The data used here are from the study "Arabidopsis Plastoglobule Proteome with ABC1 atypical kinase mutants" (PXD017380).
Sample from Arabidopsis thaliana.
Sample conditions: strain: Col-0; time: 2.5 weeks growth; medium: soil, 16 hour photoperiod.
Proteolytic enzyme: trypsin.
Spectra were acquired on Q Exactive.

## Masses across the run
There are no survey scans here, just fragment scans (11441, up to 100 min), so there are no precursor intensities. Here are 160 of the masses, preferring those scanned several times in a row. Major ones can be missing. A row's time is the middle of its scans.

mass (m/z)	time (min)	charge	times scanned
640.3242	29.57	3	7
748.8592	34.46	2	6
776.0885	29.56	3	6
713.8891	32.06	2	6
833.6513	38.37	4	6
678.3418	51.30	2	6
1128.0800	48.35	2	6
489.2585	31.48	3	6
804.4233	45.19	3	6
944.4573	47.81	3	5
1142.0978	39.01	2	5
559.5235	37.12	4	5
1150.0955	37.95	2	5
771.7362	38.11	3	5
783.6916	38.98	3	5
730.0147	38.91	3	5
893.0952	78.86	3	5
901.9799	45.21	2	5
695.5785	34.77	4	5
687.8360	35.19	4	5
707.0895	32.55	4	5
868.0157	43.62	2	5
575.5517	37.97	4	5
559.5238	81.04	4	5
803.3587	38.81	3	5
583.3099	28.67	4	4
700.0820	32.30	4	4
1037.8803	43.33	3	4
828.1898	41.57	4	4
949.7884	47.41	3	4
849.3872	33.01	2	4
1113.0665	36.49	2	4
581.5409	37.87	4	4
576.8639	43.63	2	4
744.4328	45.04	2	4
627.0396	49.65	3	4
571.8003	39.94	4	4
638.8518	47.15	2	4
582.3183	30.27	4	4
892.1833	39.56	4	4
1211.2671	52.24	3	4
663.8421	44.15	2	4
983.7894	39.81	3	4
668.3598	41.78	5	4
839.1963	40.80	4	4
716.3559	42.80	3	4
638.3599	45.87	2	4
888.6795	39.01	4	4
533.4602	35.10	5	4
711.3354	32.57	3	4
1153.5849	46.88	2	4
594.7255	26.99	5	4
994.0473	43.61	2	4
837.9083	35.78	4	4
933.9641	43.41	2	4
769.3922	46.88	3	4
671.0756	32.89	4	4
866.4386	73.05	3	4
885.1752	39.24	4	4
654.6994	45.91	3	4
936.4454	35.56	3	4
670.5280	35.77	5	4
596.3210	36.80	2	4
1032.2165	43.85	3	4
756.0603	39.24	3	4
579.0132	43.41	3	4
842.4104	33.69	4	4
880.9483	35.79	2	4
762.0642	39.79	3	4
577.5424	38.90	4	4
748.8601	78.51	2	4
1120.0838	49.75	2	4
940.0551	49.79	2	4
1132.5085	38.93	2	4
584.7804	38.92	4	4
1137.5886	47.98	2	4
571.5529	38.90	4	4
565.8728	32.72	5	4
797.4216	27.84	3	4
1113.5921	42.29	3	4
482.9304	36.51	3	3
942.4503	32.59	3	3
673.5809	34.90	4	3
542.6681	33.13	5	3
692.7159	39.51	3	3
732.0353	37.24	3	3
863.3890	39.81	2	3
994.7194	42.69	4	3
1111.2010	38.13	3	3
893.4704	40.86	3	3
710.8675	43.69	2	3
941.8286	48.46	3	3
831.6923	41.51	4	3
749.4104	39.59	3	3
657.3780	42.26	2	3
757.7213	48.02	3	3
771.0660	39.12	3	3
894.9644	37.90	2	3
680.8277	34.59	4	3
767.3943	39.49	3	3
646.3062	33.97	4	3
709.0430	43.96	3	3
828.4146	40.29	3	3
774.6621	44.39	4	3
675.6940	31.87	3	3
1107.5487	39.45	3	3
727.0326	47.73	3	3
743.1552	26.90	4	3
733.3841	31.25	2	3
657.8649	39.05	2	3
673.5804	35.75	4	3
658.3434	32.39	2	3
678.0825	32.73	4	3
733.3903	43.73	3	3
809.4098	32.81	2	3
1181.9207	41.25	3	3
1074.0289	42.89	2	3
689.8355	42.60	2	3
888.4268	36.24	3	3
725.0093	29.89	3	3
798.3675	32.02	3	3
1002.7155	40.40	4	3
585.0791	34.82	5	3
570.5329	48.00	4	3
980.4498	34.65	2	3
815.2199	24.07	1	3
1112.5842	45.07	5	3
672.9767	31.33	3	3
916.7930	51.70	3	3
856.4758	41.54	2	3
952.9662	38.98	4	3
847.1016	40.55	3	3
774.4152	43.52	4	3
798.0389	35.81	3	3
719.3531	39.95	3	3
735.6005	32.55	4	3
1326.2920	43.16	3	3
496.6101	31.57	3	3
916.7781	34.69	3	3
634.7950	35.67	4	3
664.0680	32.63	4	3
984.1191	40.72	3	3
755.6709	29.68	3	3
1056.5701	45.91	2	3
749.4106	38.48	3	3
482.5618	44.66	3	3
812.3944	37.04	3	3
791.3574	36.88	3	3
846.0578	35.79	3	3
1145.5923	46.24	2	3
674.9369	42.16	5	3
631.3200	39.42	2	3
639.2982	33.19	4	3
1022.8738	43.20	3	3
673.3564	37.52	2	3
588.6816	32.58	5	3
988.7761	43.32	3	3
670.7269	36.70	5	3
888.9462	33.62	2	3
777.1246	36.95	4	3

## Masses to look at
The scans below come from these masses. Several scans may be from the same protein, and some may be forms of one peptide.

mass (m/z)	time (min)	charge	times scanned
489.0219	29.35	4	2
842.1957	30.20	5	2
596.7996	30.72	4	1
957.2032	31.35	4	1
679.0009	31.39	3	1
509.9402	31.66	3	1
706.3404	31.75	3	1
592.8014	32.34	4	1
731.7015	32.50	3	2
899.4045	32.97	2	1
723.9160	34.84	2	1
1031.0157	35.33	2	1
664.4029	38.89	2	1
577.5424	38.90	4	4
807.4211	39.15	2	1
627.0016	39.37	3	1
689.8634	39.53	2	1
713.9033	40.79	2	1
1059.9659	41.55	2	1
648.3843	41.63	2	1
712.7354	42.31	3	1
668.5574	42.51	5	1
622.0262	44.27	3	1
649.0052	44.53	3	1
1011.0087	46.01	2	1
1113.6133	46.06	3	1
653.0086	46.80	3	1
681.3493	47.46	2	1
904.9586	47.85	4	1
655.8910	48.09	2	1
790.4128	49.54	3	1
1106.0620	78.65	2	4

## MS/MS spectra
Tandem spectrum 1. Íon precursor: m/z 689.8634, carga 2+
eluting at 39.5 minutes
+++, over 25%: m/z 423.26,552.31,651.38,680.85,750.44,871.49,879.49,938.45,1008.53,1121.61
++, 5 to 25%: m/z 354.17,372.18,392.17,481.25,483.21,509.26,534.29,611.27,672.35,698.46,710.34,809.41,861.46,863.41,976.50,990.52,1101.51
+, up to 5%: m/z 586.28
Ranking: {"QELEEVVEYLK": 0.99}
Fragment annotation: 680.85 = prec-18(2+), 1008.53 = y8, 1121.61 = y9, 879.49 = y7, 938.45 = b8-18, 651.38 = y5, 750.44 = y6, 552.31 = y4, 423.26 = y3, 1101.51 = b9-18, 354.17 = b3-17, 710.34 = b6-18, 990.52 = y8-18, 809.41 = b7-18, 611.27 = b5-18, 483.21 = b4-17, 534.29 = y4-18

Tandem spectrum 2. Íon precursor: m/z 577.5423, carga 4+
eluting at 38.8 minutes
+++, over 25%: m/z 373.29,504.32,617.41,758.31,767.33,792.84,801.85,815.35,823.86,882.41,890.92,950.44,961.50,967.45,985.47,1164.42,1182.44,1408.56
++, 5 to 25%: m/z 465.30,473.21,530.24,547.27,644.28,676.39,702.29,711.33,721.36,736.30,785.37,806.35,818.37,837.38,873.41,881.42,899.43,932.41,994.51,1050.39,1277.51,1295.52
Ranking: {"IITHPNFNGNTLDNDIMLIK and an aluminium ion in place of three protons (+23.958 Da), position not fixed by the fragments": 0.40}
Fragment annotation: 504.32 = y4, 967.45 = y8-18, 373.29 = y3, 617.41 = y5, 985.47 = y8, 873.41 = y15(2+), 530.24 = internal PNFNG, 473.21 = internal PNFN, 994.51 = b9, 644.28 = internal PNFNGN, 676.39 = b6

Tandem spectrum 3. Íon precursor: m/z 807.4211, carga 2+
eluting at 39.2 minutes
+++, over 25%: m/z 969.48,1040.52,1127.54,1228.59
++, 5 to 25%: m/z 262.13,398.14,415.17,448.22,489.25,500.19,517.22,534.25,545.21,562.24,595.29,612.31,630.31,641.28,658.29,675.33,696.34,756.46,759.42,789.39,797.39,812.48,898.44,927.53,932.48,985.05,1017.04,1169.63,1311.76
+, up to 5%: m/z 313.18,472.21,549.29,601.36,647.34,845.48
Ranking: no reliable match

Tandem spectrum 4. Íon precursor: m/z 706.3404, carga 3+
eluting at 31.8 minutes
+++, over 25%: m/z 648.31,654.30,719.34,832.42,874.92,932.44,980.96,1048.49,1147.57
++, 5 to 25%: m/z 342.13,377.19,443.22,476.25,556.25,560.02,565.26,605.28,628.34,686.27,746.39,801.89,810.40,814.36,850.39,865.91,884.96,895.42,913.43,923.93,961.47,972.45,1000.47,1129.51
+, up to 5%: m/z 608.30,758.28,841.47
Ranking: {"GVPDEQTDKVSEINEVDSR": 0.99}
Fragment annotation: 980.96 = y17(2+), 1048.49 = y9, 719.34 = y6, 932.44 = y16(2+), 874.92 = y15(2+), 832.42 = y7, 1147.57 = y10, 961.47 = y8, 686.27 = internal PDEQTD, 972.45 = y17-17(2+), 476.25 = y4, 810.40 = y14(2+), 923.93 = y16-17(2+), 342.13 = internal PDE, 801.89 = y14-17(2+), 865.91 = y15-18(2+)

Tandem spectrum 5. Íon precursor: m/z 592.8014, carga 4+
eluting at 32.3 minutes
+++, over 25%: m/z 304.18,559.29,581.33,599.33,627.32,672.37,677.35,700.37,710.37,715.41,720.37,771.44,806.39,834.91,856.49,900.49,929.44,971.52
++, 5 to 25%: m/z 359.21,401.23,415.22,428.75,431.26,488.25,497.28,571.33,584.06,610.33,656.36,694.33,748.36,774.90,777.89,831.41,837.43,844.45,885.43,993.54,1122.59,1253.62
Ranking: {"FRPPTTGGDSVMEHPQTVGLNK": 0.99}
Fragment annotation: 856.49 = y8, 627.32 = y11(2+), 720.37 = y13(2+), 581.33 = b5-18, 834.91 = y16(2+), 599.33 = b5, 304.18 = b2, 929.44 = b9, 806.39 = y15(2+), 700.37 = b6, 885.43 = y17(2+), 1253.62 = y11, 497.28 = y9(2+), 401.23 = b3, 428.75 = y8(2+), 431.26 = y4, 777.89 = y14(2+), 1122.59 = y10, 993.54 = y9

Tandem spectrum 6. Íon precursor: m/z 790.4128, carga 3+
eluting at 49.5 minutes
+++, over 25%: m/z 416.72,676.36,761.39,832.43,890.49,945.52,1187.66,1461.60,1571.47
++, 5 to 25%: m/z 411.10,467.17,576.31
Ranking: {"[-17.0265]-QLHTLANALLEYETLTAEDIK": 0.90}
Fragment annotation: 832.43 = b8, 945.52 = b9, 890.49 = y8, 1187.66 = b11, 676.36 = y6, 761.39 = b7, 416.72 = b8(2+), 576.31 = b5

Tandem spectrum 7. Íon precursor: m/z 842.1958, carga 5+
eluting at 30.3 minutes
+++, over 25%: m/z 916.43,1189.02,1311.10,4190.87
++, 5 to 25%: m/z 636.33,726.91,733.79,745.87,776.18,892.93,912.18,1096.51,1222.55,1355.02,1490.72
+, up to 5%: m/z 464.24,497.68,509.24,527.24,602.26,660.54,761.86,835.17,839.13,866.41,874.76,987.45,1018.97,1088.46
Ranking: {"VTETNPPETADTTTKPEEETAAEHHPPTVTETETASTEK": 0.60}
Fragment annotation: 1311.10 = y24(2+), 1490.72 = y14, 745.87 = y14(2+), 636.33 = y6, 1096.51 = y10, 866.41 = y8, 527.24 = b5-18, 464.24 = y4

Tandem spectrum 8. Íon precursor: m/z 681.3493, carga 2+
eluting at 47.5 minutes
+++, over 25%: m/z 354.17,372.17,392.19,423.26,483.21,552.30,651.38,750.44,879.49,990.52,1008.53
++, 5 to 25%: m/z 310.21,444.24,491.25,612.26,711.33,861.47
Against scan 1, this peptide measures about 17.03 Da lighter. The peaks in common include scan 1's y3, y4, y5, y6, y7 and y8.
Ranking: {"[-17.0265]-QELEEVVEYLK": 0.99}
Fragment annotation: 879.49 = y7, 651.38 = y5, 750.44 = y6, 552.30 = y4, 354.17 = b3, 423.26 = y3, 1008.53 = y8, 483.21 = b4, 990.52 = y8-18, 612.26 = b5, 711.33 = b6, 861.47 = y7-18, 491.25 = internal VVEY

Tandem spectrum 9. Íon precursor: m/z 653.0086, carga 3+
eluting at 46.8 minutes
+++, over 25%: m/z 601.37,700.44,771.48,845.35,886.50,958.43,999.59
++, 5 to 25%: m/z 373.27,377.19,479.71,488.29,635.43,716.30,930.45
Ranking: {"GHYTEGAELIDAVLDVVR": 0.90}
Fragment annotation: 886.50 = y8, 845.35 = b8, 958.43 = b9, 601.37 = y5, 771.48 = y7, 700.44 = y6, 999.59 = y9, 488.29 = y4, 716.30 = b7, 479.71 = b9(2+)

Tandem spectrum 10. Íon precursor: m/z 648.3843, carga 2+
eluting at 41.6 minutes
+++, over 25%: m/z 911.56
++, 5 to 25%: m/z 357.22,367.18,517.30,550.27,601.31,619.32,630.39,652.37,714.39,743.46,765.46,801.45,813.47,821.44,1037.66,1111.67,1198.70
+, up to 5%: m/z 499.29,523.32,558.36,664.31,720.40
Ranking: {"PSSLPALLQELK": 0.99}
Fragment annotation: 911.56 = y8, 1198.70 = y11, 1111.67 = y10, 630.39 = y5, 652.37 = internal PALLQE, 743.46 = y6, 517.30 = y4, 499.29 = y4-18, 523.32 = internal PALLQ

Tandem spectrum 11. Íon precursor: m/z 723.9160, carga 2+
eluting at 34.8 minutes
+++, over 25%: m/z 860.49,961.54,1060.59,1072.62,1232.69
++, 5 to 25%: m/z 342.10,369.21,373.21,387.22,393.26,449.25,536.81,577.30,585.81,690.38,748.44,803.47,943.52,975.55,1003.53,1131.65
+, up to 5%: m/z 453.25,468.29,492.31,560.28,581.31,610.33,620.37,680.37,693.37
Ranking: {"LTTAVTGILQSGGTK": 0.99}
Fragment annotation: 961.54 = y10, 1060.59 = y11, 860.49 = y9, 1232.69 = y13, 690.38 = y7, 1131.65 = y12, 449.25 = y5, 577.30 = y6, 387.22 = b4, 803.47 = y8, 943.52 = y10-18, 373.21 = internal TTAV, 468.29 = b5-18

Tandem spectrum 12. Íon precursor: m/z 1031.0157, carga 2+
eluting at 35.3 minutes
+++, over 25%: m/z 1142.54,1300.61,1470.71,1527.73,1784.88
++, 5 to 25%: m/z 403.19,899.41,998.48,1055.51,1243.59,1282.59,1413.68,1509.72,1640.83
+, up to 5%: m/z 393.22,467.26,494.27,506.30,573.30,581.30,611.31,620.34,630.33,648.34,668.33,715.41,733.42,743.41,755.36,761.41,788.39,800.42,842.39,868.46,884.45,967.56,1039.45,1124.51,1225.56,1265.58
Ranking: {"YIGSLGGIGTSGVGSSSSYSPK": 0.99}
Fragment annotation: 1300.61 = y14, 1527.73 = y17, 1470.71 = y16, 1142.54 = y12, 1784.88 = y20, 899.41 = y9, 1055.51 = y11, 1243.59 = y13, 1640.83 = y18, 1413.68 = y15, 1282.59 = y14-18, 1509.72 = y17-18, 998.48 = y10, 755.36 = y7, 842.39 = y8, 668.33 = y6, 743.41 = b8-18, 630.33 = b7-18, 581.30 = y5, 494.27 = y4, 648.34 = b7, 1225.56 = y13-18, 620.34 = a7, 800.42 = b9-18, 573.30 = b6-18

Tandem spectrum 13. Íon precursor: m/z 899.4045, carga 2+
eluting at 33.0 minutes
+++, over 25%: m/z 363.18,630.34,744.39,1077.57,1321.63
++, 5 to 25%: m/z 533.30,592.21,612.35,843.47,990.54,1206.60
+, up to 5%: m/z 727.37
Ranking: {"ASGNM[+15.9949]DESFVNPGISEK": 0.99}
Fragment annotation: 630.34 = y6, 1077.57 = y10, 744.39 = y7, 1321.63 = y12, 363.18 = y3, 1206.60 = y11, 990.54 = y9, 843.47 = y8, 533.30 = y5, 612.35 = y6-18, 592.21 = b6, 727.37 = y7-17

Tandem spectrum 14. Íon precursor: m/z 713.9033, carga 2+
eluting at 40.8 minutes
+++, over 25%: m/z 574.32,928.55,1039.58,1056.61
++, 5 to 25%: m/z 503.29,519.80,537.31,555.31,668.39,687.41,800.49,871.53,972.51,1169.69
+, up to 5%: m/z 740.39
Ranking: {"DAALQGALLAELNK": 0.99}
Fragment annotation: 928.55 = y9, 1056.61 = y10, 1039.58 = y10-17, 574.32 = y5, 687.41 = y6, 800.49 = y7, 1169.69 = y11, 519.80 = y10-18(2+), 503.29 = y4, 871.53 = y8, 740.39 = b8

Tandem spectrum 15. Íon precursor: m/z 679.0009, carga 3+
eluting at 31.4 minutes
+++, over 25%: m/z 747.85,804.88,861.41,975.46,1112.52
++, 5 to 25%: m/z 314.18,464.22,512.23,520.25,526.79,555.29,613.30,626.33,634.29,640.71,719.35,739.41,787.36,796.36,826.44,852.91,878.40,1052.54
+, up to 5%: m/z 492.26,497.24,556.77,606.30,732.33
Ranking: {"EAIINGPDIHPGATHYSDK": 0.99}
Fragment annotation: 975.46 = y9, 804.88 = y15(2+), 747.85 = y14(2+), 861.41 = y16(2+), 1112.52 = y10, 796.36 = y15-17(2+), 314.18 = b3, 852.91 = y16-17(2+), 719.35 = y13(2+), 878.40 = y8, 613.30 = y11(2+), 732.33 = y6-18

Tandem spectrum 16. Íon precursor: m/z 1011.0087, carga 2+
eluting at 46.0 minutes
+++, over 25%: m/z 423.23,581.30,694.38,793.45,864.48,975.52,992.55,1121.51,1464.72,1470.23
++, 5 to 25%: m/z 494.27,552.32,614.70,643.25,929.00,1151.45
Ranking: {"ILDTNGDNWQAVISAFEK": 0.90}
Fragment annotation: 1464.72 = y13, 581.30 = y5, 694.38 = y6, 864.48 = y8, 793.45 = y7, 992.55 = y9, 423.23 = y3, 975.52 = y9-17, 494.27 = y4

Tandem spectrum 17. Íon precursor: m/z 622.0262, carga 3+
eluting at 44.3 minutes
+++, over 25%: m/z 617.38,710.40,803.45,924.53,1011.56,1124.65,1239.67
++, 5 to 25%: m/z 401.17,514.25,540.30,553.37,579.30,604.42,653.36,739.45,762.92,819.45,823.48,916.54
Ranking: {"IIIDGIDISTLGLHDLR": 0.99}
Fragment annotation: 1011.56 = y9, 1239.67 = y11, 710.40 = y6, 1124.65 = y10, 924.53 = y8, 823.48 = y7, 401.17 = internal DGID, 819.45 = y15(2+), 540.30 = y4

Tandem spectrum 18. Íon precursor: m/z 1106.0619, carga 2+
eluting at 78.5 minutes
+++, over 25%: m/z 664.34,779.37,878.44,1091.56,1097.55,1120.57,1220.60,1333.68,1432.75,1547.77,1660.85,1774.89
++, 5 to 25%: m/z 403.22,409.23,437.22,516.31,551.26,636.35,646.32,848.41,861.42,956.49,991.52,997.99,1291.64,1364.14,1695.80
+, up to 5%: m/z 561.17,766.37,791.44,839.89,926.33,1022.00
Ranking: {"LGEHNIDVLEGNEQFINAAK": 0.99}
Fragment annotation: 1547.77 = y14, 1333.68 = y12, 1774.89 = y16, 1432.75 = y13, 1097.55 = prec-17(2+), 1091.56 = y10, 1120.57 = b10, 1660.85 = y15, 878.44 = b8, 1220.60 = y11, 664.34 = b6, 779.37 = b7, 551.26 = b5, 991.52 = b9, 956.49 = y17(2+), 403.22 = y4, 1695.80 = b15, 437.22 = b4, 848.41 = b15(2+), 1291.64 = b12, 646.32 = b12(2+), 516.31 = y5, 636.35 = a6, 861.42 = b8-17, 839.89 = b15-17(2+), 791.44 = y7

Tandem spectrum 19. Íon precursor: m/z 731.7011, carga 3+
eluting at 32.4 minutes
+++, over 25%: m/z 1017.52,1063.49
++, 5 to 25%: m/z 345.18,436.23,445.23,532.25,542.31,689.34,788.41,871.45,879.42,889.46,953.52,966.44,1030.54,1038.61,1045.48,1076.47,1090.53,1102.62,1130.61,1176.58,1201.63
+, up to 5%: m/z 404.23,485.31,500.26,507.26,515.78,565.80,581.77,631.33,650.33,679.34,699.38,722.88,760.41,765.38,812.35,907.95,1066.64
Ranking: {"RGSALGM[+15.9949]VTQLPSNDETSVSK": 0.99}
Fragment annotation: 1063.49 = y10, 1017.52 = b10, 689.34 = b7, 532.25 = y10(2+), 1130.61 = b11, 436.23 = b9-18(2+), 966.44 = y9, 788.41 = b8, 1176.58 = y11, 445.23 = b9(2+), 345.18 = b7(2+), 879.42 = y8, 1102.62 = a11, 542.31 = b6, 871.45 = b9-18, 889.46 = b9, 953.52 = b10-64, 1045.48 = y10-18, 565.80 = b11(2+), 760.41 = a8, 500.26 = b10-18(2+), 765.38 = y7, 650.33 = y6

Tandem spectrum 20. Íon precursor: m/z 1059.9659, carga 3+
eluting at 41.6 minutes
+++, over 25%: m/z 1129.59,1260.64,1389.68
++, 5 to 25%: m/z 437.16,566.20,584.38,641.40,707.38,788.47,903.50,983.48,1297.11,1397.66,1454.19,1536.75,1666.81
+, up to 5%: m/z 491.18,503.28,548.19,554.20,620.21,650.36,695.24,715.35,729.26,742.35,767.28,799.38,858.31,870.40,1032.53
Ranking: unknown

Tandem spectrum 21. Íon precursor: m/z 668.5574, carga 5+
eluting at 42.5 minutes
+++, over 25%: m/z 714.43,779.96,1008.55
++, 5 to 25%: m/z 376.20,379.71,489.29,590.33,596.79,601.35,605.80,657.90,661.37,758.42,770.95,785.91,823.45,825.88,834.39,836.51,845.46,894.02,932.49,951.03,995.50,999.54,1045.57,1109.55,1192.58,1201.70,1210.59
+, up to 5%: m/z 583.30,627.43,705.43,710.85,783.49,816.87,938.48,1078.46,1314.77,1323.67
Ranking: not identified

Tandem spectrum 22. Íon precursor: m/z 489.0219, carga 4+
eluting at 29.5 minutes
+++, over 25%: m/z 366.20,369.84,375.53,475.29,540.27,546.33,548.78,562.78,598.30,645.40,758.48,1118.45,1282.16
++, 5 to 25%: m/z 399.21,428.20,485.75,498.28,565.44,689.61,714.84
Ranking: {"KLTAYHESGHAIVALNTK": 0.90}
Fragment annotation: 645.40 = y6, 598.30 = b11(2+), 562.78 = b10(2+), 546.33 = y5, 758.48 = y7, 475.29 = y4

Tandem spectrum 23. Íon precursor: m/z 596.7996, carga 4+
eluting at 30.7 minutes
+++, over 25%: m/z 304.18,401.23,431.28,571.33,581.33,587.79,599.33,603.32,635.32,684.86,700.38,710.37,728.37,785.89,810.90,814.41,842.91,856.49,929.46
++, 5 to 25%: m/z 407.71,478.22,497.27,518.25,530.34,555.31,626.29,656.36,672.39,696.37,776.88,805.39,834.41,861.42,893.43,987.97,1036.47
Relative to scan 5, the neutral mass is about 15.99 Da heavier. The peaks in common include that scan's b2, b3, b5, b6, b9, y8 and y9(2+). Moved by the same mass, divided by the ion's charge: that scan's y11(2+) to 635.32, y13(2+) to 728.37, y14(2+) to 785.89, y15(2+) to 814.41, y16(2+) to 842.91.
Ranking: {"FRPPTTGGDSVM[+15.9949]EHPQTVGLNK": 0.90}
Fragment annotation: 856.49 = y8, 635.32 = y11(2+), 684.86 = y12(2+), 842.91 = y16(2+), 728.37 = y13(2+), 814.41 = y15(2+), 599.33 = b5, 304.18 = b2, 581.33 = b5-18, 603.32 = y11-64(2+), 700.38 = b6, 929.46 = b9, 401.23 = b3, 785.89 = y14(2+), 893.43 = y17(2+), 696.37 = y13-64(2+), 805.39 = y15-18(2+), 672.39 = a6, 407.71 = b8(2+), 776.88 = y14-18(2+), 497.27 = y9(2+), 834.41 = y16-17(2+), 530.34 = y5

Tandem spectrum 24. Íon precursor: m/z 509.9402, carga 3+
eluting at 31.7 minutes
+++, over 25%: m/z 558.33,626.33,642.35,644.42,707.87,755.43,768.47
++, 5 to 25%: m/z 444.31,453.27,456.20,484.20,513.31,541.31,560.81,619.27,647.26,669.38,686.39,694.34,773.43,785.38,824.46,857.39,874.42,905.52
Ranking: {"IYMSQHPLPTVNK": 0.99}
Fragment annotation: 768.47 = y7, 558.33 = y5, 626.33 = y11(2+), 707.87 = y12(2+), 453.27 = y8(2+), 905.52 = y8, 560.81 = y10(2+), 541.31 = y5-17, 484.20 = internal MSQH, 857.39 = b7

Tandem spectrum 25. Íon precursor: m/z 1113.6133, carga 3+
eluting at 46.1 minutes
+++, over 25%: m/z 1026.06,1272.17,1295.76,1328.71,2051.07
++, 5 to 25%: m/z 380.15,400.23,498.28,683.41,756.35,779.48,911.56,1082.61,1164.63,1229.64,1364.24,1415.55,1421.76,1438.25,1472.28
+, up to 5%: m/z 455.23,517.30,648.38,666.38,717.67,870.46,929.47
Ranking: {"ALVITNAISEYLPDEQTGKPSSLPALLQELK": 0.90}
Fragment annotation: 1272.17 = y23(2+), 1295.76 = y12, 1026.06 = y19(2+), 1328.71 = y24(2+), 1364.24 = y25(2+), 1082.61 = y20(2+), 911.56 = y8, 683.41 = b7, 779.48 = b8-17, 666.38 = b7-17, 517.30 = y4, 648.38 = y12(2+)

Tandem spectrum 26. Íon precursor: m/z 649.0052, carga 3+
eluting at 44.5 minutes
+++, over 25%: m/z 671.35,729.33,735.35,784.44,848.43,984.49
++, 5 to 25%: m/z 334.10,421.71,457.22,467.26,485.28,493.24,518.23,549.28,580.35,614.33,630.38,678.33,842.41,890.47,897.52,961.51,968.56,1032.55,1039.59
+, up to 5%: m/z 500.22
Ranking: {"MSDIAPNLAALIGEM[+15.9949]VGAR": 0.99}
Fragment annotation: 735.35 = y7, 671.35 = y7-64, 848.43 = y8, 784.44 = y8-64, 984.49 = b10, 729.33 = b7, 1032.55 = y10, 961.51 = y9, 968.56 = y10-64, 842.41 = b8, 897.52 = y9-64, 678.33 = y6, 518.23 = b5, 1039.59 = y11-64, 467.26 = internal PNLAA, 549.28 = y5, 614.33 = y6-64, 580.35 = internal PNLAAL, 500.22 = b5-18

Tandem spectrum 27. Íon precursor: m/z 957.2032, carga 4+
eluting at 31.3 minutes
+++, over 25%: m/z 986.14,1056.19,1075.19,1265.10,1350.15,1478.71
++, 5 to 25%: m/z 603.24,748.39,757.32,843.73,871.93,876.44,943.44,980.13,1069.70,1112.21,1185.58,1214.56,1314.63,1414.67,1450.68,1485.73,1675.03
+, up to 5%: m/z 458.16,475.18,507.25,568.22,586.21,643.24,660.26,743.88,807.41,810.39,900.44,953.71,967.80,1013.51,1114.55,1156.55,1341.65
Ranking: {"SDSANQGPIGAEAVTNNDDKVEQGSGVATHQGQVETSK": 0.90}
Fragment annotation: 1075.19 = y32(3+), 1056.19 = y31(3+), 986.14 = y29(3+), 1265.10 = y24(2+), 1478.71 = y29(2+), 1350.15 = y26(2+), 1414.67 = y27(2+), 1314.63 = y25(2+), 1214.56 = y23(2+), 1185.58 = y11, 757.32 = b8, 871.93 = y17(2+), 1485.73 = y15, 876.44 = y8, 943.44 = y27(3+), 748.39 = y7, 603.24 = b6, 843.73 = y24(3+), 1013.51 = y9, 807.41 = y16(2+), 1341.65 = y26-17(2+), 586.21 = b6-17, 900.44 = y26(3+), 1114.55 = y10, 475.18 = b5, 643.24 = b7-17, 660.26 = b7, 507.25 = y9(2+)

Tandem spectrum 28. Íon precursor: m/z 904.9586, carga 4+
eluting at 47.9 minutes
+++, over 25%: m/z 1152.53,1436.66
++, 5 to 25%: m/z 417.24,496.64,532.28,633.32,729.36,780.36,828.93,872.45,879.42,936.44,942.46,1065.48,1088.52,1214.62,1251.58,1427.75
Ranking: {"VVQLTAFHPFESALDALNQVNAVSEGVM[+15.9949]TDELR": 0.90}
Fragment annotation: 1152.53 = y10, 1436.66 = y13, 936.44 = y8, 1251.58 = y11, 1088.52 = y10-64, 1065.48 = y9, 780.36 = y6, 1427.75 = b13, 879.42 = y7, 633.32 = y5, 532.28 = y4, 417.24 = y3

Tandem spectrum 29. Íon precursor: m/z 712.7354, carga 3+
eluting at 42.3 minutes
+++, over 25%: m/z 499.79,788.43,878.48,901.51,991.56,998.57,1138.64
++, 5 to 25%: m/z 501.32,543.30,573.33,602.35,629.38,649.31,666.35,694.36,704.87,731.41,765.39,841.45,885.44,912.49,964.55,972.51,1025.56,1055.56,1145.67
Ranking: {"ALDINTHLIFPLGETAAAIR": 0.90}
Fragment annotation: 788.43 = y8, 1138.64 = b10, 998.57 = y10, 901.51 = y9, 991.56 = b9, 878.48 = b8, 499.79 = y10(2+), 972.51 = b19-18(2+), 731.41 = y7, 501.32 = y5, 765.39 = b7, 573.33 = y11(2+)

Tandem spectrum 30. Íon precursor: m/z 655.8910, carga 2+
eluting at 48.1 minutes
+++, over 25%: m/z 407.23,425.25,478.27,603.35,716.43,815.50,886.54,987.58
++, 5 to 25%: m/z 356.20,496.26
Ranking: {"[-17.0265]-QVITAVLNQITK": 0.90}
Fragment annotation: 407.23 = b4-18, 716.43 = y6, 815.50 = y7, 886.54 = y8, 478.27 = b5-18, 603.35 = y5, 987.58 = y9, 425.25 = b4

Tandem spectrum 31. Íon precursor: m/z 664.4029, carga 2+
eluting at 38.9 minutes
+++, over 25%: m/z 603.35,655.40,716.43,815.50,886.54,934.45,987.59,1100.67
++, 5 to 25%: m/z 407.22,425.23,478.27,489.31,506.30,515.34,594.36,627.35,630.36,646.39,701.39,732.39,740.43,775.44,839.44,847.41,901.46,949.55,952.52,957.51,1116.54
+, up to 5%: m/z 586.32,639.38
Against scan 30, this peptide measures about 17.02 Da heavier. Recurring here: that scan's y5, y6, y7, y8 and y9.
Ranking: {"QVITAVLNQITK": 0.99}
Fragment annotation: 1100.67 = y10, 987.59 = y9, 655.40 = prec-18(2+), 886.54 = y8, 716.43 = y6, 815.50 = y7, 603.35 = y5, 594.36 = b6-18, 949.55 = b9-18, 489.31 = y4, 586.32 = y5-17

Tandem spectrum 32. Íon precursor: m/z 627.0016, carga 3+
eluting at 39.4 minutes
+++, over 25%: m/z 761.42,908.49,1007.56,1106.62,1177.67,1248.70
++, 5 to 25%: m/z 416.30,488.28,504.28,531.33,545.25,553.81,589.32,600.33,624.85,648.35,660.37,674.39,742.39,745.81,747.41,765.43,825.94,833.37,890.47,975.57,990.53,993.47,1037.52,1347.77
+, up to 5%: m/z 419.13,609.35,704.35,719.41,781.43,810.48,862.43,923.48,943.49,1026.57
Ranking: {"LDSSEVAAVVFTEDLKR": 0.99}
Fragment annotation: 1007.56 = y8, 908.49 = y7, 1248.70 = y11, 1106.62 = y9, 1177.67 = y10, 761.42 = y6, 624.85 = y11(2+), 1347.77 = y12, 660.37 = y5, 674.39 = y12(2+), 416.30 = y3, 990.53 = y8-17, 553.81 = y9(2+), 825.94 = y15(2+), 531.33 = y4, 504.28 = y8(2+), 890.47 = y7-18

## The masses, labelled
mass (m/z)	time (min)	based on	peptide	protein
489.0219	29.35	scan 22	KLTAYHESGHAIVALNTK	FTSH11
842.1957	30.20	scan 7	VTETNPPETADTTTKPEEETAAEHHPPTVTETETASTEK (uncertain)	PATL3, if the peptide is right
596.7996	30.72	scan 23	FRPPTTGGDSVM[+15.9949]EHPQTVGLNK	NRPA1
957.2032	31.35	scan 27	SDSANQGPIGAEAVTNNDDKVEQGSGVATHQGQVETSK	hypothetical protein (A0A7G2E8P3)
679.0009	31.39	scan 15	EAIINGPDIHPGATHYSDK	NRPA1
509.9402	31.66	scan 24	IYMSQHPLPTVNK	NADK2
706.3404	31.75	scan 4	GVPDEQTDKVSEINEVDSR	NADK2
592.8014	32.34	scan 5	FRPPTTGGDSVMEHPQTVGLNK	NRPA1
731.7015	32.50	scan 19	RGSALGM[+15.9949]VTQLPSNDETSVSK	FTSH11
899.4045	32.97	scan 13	ASGNM[+15.9949]DESFVNPGISEK	FTSH11
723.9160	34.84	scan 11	LTTAVTGILQSGGTK	hypothetical protein (A0A7G2E8P3)
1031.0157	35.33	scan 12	YIGSLGGIGTSGVGSSSSYSPK	FTSH11
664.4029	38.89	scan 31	QVITAVLNQITK	NRPA1
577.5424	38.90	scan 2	IITHPNFNGNTLDNDIMLIK with an aluminium ion in place of three protons (+23.958 Da); the site is not settled (only a guess)	Trypsin (P00761) of Sus scrofa, a contaminant, if the peptide is right
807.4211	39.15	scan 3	unlabelled	-
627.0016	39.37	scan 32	LDSSEVAAVVFTEDLKR	FTSH12
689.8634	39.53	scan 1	QELEEVVEYLK	FTSH11
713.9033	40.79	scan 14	DAALQGALLAELNK	FTSH11
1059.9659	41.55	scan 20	unlabelled	-
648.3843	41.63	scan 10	PSSLPALLQELK	FTSH11
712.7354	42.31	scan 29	ALDINTHLIFPLGETAAAIR	ISE2
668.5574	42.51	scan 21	unlabelled	-
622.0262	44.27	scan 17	IIIDGIDISTLGLHDLR	ABCC4
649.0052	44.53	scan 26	MSDIAPNLAALIGEM[+15.9949]VGAR	Nucleolar protein 56 (A0A178WNA8)
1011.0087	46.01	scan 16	ILDTNGDNWQAVISAFEK	PPR4
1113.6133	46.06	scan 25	ALVITNAISEYLPDEQTGKPSSLPALLQELK	FTSH11
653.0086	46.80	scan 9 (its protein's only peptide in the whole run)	GHYTEGAELIDAVLDVVR	TUBB6 (or a close relative) (rests on one peptide)
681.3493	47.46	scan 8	[-17.0265]-QELEEVVEYLK	FTSH11
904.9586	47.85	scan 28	VVQLTAFHPFESALDALNQVNAVSEGVM[+15.9949]TDELR	Nucleolar protein 56 (A0A178WNA8)
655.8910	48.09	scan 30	[-17.0265]-QVITAVLNQITK	NRPA1
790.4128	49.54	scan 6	[-17.0265]-QLHTLANALLEYETLTAEDIK	FTSH11
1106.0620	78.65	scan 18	LGEHNIDVLEGNEQFINAAK	Trypsin (P00761) of Sus scrofa, a contaminant

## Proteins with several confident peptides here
- Scans 1, 6, 8, 10, 12, 13, 14, 19, 22 and 25: 9 peptides of ATP-dependent zinc metalloprotease FTSH 11, chloroplastic/mitochondrial (FTSH11, Q9FGM0). These scans cover residues 189-202, 230-260, 263-279, 325-346, 372-382, 615-632, 645-665 and 761-781 of its 806 residues.
- Scans 4 and 24: 2 peptides of NAD kinase 2, chloroplastic (NADK2, Q9C5W3). These scans cover residues 412-430 and 947-959 of its 985 residues.
- Scans 5, 15, 23, 30 and 31: 3 peptides of DNA-directed RNA polymerase I subunit 1 (NRPA1, Q9SVY0). These scans cover residues 353-374, 491-509 and 719-730 of its 1670 residues.
- Scans 11 and 27: 2 peptides of hypothetical protein (AT9943_LOCUS6242, A0A7G2E8P3). These scans cover residues 723-737 and 856-893 of its 2004 residues.
- Scans 26 and 28: 2 peptides of Nucleolar protein 56 (At1g56110, A0A178WNA8). These scans cover residues 44-76 and 292-310 of its 522 residues.